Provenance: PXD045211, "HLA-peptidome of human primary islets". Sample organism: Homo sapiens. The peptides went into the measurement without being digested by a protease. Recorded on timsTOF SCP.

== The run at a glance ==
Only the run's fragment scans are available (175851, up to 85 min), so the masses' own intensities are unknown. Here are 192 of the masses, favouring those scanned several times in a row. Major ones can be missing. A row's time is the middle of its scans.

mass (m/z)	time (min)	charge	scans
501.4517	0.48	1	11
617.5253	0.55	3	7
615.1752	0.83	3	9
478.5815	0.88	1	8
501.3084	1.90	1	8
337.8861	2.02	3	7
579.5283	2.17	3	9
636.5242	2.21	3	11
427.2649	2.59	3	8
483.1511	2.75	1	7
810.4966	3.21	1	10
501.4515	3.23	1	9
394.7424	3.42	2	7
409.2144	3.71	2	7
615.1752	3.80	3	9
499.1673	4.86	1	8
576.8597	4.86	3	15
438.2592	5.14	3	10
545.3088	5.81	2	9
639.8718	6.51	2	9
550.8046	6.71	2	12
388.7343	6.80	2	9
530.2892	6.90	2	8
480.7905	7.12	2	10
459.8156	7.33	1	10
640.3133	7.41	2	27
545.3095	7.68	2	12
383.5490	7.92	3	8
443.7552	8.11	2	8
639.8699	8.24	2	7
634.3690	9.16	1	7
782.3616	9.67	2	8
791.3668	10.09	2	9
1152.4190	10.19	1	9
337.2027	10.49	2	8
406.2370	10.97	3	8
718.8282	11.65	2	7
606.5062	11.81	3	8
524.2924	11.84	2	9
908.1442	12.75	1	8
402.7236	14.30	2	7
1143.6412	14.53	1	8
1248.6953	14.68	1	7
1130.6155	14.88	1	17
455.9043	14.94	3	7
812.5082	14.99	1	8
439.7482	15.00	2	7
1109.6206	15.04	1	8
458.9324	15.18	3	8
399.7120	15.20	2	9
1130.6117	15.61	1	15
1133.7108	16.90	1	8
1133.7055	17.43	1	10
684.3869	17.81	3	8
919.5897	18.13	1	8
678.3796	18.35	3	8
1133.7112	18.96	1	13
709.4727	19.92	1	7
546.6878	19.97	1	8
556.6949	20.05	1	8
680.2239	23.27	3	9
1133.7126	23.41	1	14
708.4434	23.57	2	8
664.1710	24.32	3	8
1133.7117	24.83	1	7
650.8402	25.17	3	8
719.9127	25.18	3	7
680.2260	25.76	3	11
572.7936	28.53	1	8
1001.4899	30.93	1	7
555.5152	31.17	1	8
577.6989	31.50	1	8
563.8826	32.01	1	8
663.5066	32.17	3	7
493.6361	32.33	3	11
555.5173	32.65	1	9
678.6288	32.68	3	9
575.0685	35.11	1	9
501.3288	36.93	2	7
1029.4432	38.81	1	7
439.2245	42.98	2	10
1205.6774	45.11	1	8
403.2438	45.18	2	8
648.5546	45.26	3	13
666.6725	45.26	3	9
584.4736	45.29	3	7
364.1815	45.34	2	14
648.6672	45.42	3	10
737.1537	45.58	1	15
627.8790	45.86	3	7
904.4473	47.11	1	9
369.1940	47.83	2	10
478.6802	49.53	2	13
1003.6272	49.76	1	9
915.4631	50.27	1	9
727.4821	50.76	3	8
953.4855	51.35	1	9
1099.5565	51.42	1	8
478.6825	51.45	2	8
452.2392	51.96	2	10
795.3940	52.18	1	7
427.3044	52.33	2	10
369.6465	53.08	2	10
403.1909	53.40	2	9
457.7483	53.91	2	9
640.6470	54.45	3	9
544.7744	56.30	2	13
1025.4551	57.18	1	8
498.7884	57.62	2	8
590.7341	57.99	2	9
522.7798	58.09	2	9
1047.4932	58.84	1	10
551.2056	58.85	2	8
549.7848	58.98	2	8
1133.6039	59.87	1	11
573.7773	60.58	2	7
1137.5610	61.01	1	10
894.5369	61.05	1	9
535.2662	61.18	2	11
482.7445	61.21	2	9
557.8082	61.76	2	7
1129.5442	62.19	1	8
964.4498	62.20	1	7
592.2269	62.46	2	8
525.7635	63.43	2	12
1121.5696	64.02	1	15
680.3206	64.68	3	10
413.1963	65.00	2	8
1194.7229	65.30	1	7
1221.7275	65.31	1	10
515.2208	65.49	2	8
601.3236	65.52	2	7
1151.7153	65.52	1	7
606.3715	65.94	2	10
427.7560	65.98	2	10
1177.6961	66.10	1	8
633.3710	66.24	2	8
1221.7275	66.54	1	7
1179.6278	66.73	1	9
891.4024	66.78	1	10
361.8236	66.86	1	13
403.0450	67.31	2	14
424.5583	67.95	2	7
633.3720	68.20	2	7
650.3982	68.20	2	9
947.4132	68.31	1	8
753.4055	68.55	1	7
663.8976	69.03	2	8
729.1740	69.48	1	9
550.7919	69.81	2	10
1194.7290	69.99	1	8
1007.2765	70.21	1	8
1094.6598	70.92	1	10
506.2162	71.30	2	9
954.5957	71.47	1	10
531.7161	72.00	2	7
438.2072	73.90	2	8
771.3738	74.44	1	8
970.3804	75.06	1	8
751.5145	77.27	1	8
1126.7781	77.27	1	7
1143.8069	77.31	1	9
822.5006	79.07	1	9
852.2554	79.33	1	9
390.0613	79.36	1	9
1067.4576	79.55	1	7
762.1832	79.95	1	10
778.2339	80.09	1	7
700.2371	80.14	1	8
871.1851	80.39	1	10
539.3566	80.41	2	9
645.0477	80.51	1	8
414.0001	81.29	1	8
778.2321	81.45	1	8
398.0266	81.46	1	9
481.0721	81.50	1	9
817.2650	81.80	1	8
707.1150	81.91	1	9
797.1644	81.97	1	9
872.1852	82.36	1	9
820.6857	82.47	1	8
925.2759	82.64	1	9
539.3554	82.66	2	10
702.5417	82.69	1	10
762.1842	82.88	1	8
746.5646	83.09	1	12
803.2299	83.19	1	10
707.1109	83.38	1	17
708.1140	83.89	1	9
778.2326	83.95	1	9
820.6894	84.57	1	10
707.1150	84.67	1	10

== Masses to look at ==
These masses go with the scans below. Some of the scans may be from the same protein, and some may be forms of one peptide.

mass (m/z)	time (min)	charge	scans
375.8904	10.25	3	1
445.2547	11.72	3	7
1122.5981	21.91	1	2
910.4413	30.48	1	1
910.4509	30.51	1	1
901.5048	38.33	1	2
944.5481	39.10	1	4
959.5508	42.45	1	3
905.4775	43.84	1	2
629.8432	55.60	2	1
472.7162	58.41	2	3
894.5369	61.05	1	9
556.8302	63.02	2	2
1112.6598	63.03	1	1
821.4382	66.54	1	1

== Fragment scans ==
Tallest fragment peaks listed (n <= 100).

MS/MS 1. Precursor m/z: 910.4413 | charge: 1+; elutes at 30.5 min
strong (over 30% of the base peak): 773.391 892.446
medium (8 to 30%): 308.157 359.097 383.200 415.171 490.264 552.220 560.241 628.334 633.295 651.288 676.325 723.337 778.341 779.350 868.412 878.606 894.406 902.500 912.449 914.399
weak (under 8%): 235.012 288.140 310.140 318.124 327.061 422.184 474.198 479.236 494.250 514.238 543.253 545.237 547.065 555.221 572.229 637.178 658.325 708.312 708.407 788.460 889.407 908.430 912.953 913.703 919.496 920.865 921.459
Top hit: HPGEMVGAL 99%
From: DNA-directed RNA polymerase II subunit RPB1 (POLR2A, P24928)
Assignments: {"internal-MVG": 288.14, "y5": 490.26, "internal-PGEMV": 514.24, "b5": 552.22, "b6-H2O": 633.30, "b6": 651.29, "y7-H2O": 658.33, "y7": 676.33, "b7": 708.31, "y8": 773.39, "b8": 779.35, "parent-H2O": 892.45}

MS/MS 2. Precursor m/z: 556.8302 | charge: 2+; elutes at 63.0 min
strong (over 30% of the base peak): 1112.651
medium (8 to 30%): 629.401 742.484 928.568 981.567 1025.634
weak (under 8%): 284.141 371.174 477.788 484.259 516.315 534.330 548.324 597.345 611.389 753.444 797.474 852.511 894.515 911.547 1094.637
Top hit: SPWLLRVEL 99%
From: DNA-directed RNA polymerase II subunit RPB1 (POLR2A, P24928)
Assignments: {"internal-PW": 284.14, "b3": 371.17, "b4": 484.26, "y4": 516.32, "parent-NH3^2": 548.32, "b5": 597.35, "y5-H2O": 611.39, "y5": 629.40, "y6": 742.48, "b6": 753.44, "b7": 852.51, "y7-NH3": 911.55, "y7": 928.57, "b8": 981.57, "y8": 1025.63, "parent": 1112.65}

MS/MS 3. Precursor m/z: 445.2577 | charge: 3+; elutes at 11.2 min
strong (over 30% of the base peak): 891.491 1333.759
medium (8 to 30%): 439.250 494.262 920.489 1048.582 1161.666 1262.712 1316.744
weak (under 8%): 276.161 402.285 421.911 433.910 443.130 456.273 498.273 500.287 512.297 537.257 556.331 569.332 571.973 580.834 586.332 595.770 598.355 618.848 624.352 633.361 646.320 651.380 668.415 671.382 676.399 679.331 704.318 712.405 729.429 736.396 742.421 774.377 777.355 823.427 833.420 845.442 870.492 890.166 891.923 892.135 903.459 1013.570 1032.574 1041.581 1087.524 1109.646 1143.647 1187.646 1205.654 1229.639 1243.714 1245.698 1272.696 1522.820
Top hit: ATLKPSNKAFEK 99%
From: DNA-directed RNA polymerase II subunit RPB1 (POLR2A, P24928)
Assignments: {"y2": 276.16, "parent-H2O^3": 439.25, "b9^2": 456.27, "y4": 494.26, "internal-PSNKA": 498.27, "b6": 598.36, "b7": 712.41, "y6": 736.40, "y7": 823.43, "y8-NH3": 903.46, "y8": 920.49, "b10-NH3": 1041.58, "y9": 1048.58, "y10-H2O": 1143.65, "y10": 1161.67, "b11": 1187.65, "y11-NH3": 1245.70, "y11": 1262.71, "parent": 1333.76}

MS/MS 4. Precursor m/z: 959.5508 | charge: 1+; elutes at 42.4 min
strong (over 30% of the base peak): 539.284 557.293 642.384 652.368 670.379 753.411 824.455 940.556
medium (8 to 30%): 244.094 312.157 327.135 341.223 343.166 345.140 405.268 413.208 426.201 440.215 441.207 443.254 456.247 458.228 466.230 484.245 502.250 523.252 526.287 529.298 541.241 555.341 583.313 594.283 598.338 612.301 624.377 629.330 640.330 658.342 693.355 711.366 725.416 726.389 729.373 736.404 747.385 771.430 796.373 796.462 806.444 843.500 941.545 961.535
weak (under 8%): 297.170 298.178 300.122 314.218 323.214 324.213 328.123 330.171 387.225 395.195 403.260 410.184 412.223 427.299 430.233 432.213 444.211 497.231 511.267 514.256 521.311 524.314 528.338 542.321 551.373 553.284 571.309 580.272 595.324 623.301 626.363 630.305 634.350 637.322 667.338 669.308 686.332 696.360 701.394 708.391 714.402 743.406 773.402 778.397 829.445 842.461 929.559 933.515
Top hit: IVQDTLTAV 99%
From: DNA-directed RNA polymerase II subunit RPB1 (POLR2A, P24928)
Assignments: {"internal-DTL-H2O": 312.16, "internal-QDT-H2O": 327.14, "internal-DTL": 330.17, "b3": 341.22, "internal-VQD": 343.17, "internal-QDT": 345.14, "internal-TLTA": 387.23, "y4": 403.26, "internal-VQDT": 444.21, "b4": 456.25, "internal-QDTL": 458.23, "a5": 529.30, "b5-H2O": 539.28, "b5": 557.29, "a6": 642.38, "b6-H2O": 652.37, "b6": 670.38, "y7-H2O": 729.37, "y7": 747.39, "b7-H2O": 753.41, "b7": 771.43, "b8-H2O": 824.46, "y8-NH3": 829.45, "b8": 842.46, "parent-H2O": 941.55}

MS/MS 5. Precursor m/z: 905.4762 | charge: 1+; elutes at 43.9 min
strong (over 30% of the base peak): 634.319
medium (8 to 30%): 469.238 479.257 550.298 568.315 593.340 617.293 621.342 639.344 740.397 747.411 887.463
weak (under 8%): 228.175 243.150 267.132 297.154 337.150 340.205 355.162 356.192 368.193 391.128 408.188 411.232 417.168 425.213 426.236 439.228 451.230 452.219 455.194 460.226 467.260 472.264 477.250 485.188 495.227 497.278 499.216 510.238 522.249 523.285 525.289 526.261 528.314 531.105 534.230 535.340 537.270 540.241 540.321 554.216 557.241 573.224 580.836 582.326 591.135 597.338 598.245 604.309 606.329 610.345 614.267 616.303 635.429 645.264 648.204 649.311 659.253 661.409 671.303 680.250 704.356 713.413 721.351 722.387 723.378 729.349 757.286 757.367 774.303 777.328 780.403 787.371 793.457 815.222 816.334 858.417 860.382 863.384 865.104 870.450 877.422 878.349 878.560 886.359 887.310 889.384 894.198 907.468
Top hit: ASLPQAATF 99%
From: Genetic suppressor element 1 (GSE1, Q14687)
Assignments: {"y2": 267.13, "internal-PQA": 297.15, "internal-PQAA": 368.19, "internal-SLPQ": 426.24, "internal-PQAAT": 469.24, "b5-H2O": 479.26, "b5": 497.28, "y5": 537.27, "a6": 540.32, "b6-H2O": 550.30, "b6": 568.32, "y6-H2O": 616.30, "y6-NH3": 617.29, "b7-H2O": 621.34, "y6": 634.32, "b7": 639.34, "b8-H2O": 722.39, "b8-NH3": 723.38, "b8": 740.40, "y7": 747.41, "parent-H2O": 887.46}

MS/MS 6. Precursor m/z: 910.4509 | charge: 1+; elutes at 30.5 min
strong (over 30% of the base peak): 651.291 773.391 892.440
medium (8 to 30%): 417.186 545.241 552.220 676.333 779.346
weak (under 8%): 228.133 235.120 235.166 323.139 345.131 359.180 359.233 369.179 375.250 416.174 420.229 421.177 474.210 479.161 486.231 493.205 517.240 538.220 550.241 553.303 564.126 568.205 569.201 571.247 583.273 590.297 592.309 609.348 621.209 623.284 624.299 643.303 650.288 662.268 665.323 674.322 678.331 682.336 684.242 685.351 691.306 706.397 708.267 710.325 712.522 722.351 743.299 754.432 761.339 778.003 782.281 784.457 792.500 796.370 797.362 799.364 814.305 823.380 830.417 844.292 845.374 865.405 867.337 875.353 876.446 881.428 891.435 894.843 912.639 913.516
Same precursor as scan 1 and at about the same time. The peaks in common include that scan's b5, b6, b8, y7 and y8.
Top hit: HPGEMVGAL 99%
From: DNA-directed RNA polymerase II subunit RPB1 (POLR2A, P24928)
Assignments: {"internal-VGA": 228.13, "b2": 235.12, "internal-MVGA": 359.18, "y4": 359.23, "internal-GEMV": 417.19, "b4": 421.18, "b5": 552.22, "internal-PGEMVG": 571.25, "b6": 651.29, "y7": 676.33, "b8-H2O": 761.34, "y8": 773.39, "b8": 779.35, "parent-H2O": 892.44}

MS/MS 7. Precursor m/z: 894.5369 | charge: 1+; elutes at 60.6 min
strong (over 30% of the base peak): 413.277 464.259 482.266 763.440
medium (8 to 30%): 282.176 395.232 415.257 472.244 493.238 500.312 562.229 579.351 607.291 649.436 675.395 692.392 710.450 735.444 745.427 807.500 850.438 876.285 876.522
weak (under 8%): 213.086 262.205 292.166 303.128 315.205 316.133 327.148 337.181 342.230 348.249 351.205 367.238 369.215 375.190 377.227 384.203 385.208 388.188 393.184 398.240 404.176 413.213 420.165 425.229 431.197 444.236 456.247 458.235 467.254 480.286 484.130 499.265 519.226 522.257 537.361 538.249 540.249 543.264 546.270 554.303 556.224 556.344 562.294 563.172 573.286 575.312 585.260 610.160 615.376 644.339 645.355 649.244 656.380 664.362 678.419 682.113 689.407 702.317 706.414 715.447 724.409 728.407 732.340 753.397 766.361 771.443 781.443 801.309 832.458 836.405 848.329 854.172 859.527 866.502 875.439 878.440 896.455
Top hit: SPPLSPLAL 99%
From: FH2 domain-containing protein 1 (FHDC1, Q9C0D6)
Assignments: {"a4": 367.24, "internal-SPLA": 369.22, "b4-H2O": 377.23, "b4": 395.23, "y4": 413.28, "b5-H2O": 464.26, "b5": 482.27, "y5": 500.31, "internal-PLSPLA": 579.35, "b7": 692.39, "y7": 710.45, "a8": 735.44, "b8-H2O": 745.43, "b8": 763.44, "y8": 807.50, "parent-H2O": 876.52}

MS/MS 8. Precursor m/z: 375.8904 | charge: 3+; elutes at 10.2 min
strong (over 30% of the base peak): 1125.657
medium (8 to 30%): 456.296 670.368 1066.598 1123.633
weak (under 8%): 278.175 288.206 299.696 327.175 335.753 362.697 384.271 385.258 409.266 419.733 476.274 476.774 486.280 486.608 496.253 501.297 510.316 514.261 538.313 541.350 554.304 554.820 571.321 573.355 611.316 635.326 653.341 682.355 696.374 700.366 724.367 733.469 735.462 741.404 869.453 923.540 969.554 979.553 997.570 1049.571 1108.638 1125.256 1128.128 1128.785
Top hit: RLREDAPLR 99%
From: LEM domain-containing protein 2 (LEMD2, Q8NC56)
Assignments: {"b4^2": 278.18, "y2": 288.21, "b5-NH3^2": 327.18, "b6-NH3^2": 362.70, "y3": 385.26, "b3-NH3": 409.27, "b7^2": 419.73, "y4": 456.30, "b8^2": 476.27, "internal-LRED": 514.26, "b4-NH3": 538.31, "y5": 571.32, "b5-NH3": 653.34, "b5": 670.37, "y6-H2O": 682.36, "y6": 700.37, "b6": 741.40, "y8": 969.55, "parent": 1125.66}

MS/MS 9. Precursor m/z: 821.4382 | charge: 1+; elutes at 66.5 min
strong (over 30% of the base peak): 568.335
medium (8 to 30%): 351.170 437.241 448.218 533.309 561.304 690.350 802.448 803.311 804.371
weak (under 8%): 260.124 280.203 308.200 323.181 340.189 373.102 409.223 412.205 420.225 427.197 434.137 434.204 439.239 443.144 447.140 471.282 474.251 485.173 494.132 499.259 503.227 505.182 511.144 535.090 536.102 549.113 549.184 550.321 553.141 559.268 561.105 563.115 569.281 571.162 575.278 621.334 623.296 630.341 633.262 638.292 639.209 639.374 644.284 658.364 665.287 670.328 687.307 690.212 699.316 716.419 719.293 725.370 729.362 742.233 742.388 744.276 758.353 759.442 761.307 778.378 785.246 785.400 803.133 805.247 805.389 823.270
Top hit: [Gln->pyro-Glu]-QAAPPIEL 99%
From: Pre-mRNA-processing factor 40 homolog A (PRPF40A, O75400)
Assignments: {"internal-PPI": 308.20, "internal-PIE": 340.19, "b4": 351.17, "a5": 420.23, "internal-PPIE": 437.24, "b5": 448.22, "y4": 471.28, "a6": 533.31, "y5-H2O": 550.32, "b6": 561.30, "y5": 568.34, "y6": 639.37, "b7": 690.35}

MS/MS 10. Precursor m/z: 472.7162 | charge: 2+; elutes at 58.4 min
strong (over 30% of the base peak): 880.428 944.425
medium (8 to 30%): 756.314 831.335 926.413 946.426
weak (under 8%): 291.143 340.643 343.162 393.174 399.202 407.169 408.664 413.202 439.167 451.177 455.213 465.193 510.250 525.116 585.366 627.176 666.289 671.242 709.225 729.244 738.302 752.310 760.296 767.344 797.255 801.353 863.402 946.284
Top hit: none found

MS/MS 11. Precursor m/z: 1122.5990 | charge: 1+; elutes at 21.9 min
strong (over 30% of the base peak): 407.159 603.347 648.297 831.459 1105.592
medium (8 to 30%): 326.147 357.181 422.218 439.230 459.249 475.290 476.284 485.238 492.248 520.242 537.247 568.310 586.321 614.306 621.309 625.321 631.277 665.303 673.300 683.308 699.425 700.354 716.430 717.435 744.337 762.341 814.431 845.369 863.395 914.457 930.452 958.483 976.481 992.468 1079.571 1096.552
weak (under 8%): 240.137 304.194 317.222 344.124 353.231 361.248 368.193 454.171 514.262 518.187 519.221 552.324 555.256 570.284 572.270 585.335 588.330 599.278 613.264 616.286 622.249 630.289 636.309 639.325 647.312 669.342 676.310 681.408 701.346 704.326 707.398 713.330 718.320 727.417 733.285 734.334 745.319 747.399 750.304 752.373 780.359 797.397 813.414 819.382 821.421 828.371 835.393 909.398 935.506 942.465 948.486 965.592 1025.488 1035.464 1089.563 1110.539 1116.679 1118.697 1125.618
Top hit: YQDIQNTIK 99%
From: DNA-directed RNA polymerase II subunit RPB1 (POLR2A, P24928)
Assignments: {"internal-QDI": 357.18, "y3": 361.25, "b3": 407.16, "y4": 475.29, "internal-QDIQ": 485.24, "a4": 492.25, "b4": 520.24, "y5-H2O": 585.34, "y5-NH3": 586.32, "y5": 603.35, "b5-H2O": 630.29, "b5-NH3": 631.28, "b5": 648.30, "y6": 716.43, "b6-H2O": 744.34, "b6-NH3": 745.32, "b6": 762.34, "y7-NH3": 814.43, "y7": 831.46, "a7": 835.39, "b7-H2O": 845.37, "b7": 863.40, "a8": 948.49, "b8-H2O": 958.48, "b8": 976.48}

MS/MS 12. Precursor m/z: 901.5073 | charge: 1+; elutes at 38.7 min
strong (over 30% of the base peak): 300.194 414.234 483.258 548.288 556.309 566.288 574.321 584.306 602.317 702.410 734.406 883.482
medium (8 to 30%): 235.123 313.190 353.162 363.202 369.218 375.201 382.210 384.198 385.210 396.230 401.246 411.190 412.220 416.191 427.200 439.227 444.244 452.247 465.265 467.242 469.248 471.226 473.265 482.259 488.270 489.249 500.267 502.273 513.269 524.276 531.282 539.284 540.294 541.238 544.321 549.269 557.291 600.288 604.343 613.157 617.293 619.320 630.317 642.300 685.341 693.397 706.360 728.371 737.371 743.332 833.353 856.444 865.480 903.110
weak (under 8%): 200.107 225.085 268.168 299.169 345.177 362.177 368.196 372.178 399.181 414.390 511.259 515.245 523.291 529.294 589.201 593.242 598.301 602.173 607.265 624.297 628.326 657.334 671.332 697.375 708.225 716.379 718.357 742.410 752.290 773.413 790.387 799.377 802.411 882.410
Top hit: AQLTSTPAI 99%
From: Pre-mRNA-processing factor 40 homolog A (PRPF40A, O75400)
Assignments: {"b2": 200.11, "y3": 300.19, "b3": 313.19, "b4-H2O": 396.23, "y4": 401.25, "b4": 414.23, "b5-H2O": 483.26, "y5": 488.27, "a6": 574.32, "b6-H2O": 584.31, "b6": 602.32, "y7": 702.41, "parent-H2O": 883.48}

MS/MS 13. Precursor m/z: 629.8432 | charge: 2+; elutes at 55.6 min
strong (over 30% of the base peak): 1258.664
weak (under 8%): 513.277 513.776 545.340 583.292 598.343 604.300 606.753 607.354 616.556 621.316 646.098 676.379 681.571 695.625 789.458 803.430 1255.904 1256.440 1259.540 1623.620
Top hit: [Gln->pyro-Glu]-QLMNLMLREK 90%
From: Beta-catenin-like protein 1 (CTNNBL1, Q8WYA6)
Assignments: {"y4": 545.34, "b5": 583.29, "parent-NH3^2": 621.32, "y5": 676.38, "y6": 789.46, "parent": 1258.66}

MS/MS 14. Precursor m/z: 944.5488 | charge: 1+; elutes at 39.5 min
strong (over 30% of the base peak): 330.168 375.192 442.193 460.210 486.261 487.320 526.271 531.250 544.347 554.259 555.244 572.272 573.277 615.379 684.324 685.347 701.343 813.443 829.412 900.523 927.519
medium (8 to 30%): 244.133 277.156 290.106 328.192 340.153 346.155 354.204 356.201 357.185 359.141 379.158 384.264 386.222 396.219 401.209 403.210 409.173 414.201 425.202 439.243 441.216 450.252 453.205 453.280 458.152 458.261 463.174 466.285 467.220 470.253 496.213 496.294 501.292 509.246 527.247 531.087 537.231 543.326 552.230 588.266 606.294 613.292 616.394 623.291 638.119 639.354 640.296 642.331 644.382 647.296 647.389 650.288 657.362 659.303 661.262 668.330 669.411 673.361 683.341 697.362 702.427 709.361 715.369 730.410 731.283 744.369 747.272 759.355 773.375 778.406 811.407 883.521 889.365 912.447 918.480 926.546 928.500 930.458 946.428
Top hit: TLDAGNIKL 99%
From: Pre-mRNA-processing factor 40 homolog A (PRPF40A, O75400)
Assignments: {"b3": 330.17, "b4": 401.21, "y4": 487.32, "y5": 544.35, "b6-H2O": 554.26, "b6-NH3": 555.24, "b6": 572.27, "y6": 615.38, "a7": 657.36, "b7-NH3": 668.33, "b7": 685.35, "y7": 730.41, "b8": 813.44, "parent-H2O": 926.55, "parent-NH3": 927.52}

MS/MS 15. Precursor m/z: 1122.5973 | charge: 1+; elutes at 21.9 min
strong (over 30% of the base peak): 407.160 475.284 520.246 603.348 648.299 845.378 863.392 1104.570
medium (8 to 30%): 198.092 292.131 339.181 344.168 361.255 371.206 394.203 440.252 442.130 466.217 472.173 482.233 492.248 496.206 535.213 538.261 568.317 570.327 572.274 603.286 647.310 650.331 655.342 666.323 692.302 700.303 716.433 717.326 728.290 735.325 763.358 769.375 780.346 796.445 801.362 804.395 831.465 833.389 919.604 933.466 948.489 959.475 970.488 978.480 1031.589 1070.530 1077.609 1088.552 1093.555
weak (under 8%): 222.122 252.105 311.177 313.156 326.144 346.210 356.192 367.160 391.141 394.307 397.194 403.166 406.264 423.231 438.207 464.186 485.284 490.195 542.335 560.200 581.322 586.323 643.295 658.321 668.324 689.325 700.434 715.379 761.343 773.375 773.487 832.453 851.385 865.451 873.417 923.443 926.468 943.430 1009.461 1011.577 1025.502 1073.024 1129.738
Same precursor as scan 11 and at about the same time. Shared peaks include scan 11's b4, b5, b7, y3, y4, y5, y6 and y7.
Top hit: YQDIQNTIK 99%
From: DNA-directed RNA polymerase II subunit RPB1 (POLR2A, P24928)
Assignments: {"b2": 292.13, "internal-IQN": 356.19, "y3": 361.26, "b3": 407.16, "y4": 475.28, "a4": 492.25, "b4": 520.25, "y5-NH3": 586.32, "y5": 603.35, "b5": 648.30, "y6": 716.43, "y7": 831.47, "b7-H2O": 845.38, "b7": 863.39, "b8-NH3": 959.48, "parent-H2O": 1104.57}

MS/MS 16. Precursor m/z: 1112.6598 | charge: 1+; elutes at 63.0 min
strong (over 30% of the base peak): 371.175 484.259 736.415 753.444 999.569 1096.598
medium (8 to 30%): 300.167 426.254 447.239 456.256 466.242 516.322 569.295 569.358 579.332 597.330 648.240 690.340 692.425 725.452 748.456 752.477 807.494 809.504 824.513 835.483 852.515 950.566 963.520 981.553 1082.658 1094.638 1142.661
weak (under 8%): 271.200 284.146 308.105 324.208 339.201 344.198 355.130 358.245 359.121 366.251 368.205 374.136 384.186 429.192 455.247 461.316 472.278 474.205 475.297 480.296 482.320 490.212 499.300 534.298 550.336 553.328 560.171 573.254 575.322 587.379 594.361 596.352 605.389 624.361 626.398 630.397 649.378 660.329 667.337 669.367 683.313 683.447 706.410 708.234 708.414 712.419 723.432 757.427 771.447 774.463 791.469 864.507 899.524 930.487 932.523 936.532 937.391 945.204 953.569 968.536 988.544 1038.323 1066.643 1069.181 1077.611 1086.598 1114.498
Same neutral mass as scan 2, in a different charge state and at about the same time. Shared peaks include that scan's b3, b4, b6, b7, b8 and y4.
Top hit: SPWLLRVEL 99%
From: DNA-directed RNA polymerase II subunit RPB1 (POLR2A, P24928)
Assignments: {"b3": 371.18, "b4-H2O": 466.24, "b4": 484.26, "y4-NH3": 499.30, "y4": 516.32, "internal-WLLR": 569.36, "b5-H2O": 579.33, "y6-NH3": 725.45, "b6-NH3": 736.42, "b6": 753.44, "a7": 824.51, "b7-NH3": 835.48, "b7": 852.52, "a8": 953.57, "b8": 981.55, "parent-H2O": 1094.64}

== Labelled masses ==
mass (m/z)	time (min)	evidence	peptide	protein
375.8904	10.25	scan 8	RLREDAPLR	LEMD2
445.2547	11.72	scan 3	ATLKPSNKAFEK	POLR2A
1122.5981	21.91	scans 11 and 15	YQDIQNTIK	POLR2A
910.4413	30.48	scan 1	HPGEMVGAL	POLR2A
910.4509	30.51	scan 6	HPGEMVGAL	POLR2A
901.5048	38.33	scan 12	AQLTSTPAI	PRPF40A
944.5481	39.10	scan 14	TLDAGNIKL	PRPF40A
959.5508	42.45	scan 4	IVQDTLTAV	POLR2A
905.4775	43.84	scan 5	ASLPQAATF	GSE1
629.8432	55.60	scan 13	[Gln->pyro-Glu]-QLMNLMLREK	CTNNBL1
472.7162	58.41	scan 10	unknown	-
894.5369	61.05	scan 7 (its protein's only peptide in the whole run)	SPPLSPLAL	FHDC1 (rests on one peptide)
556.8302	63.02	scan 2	SPWLLRVEL	POLR2A
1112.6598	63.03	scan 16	SPWLLRVEL	POLR2A
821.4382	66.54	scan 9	[Gln->pyro-Glu]-QAAPPIEL	PRPF40A

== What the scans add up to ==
- Scans 1, 2, 3, 4, 6, 11, 15 and 16: 5 peptides of DNA-directed RNA polymerase II subunit RPB1 (POLR2A, P24928). These scans cover residues 537-545, 699-707, 907-918, 1082-1090 and 1208-1216 of its 1970 residues.
- Scans 9, 12 and 14: 3 peptides of Pre-mRNA-processing factor 40 homolog A (PRPF40A, O75400). These scans cover residues 340-348, 711-719 and 756-763 of its 957 residues.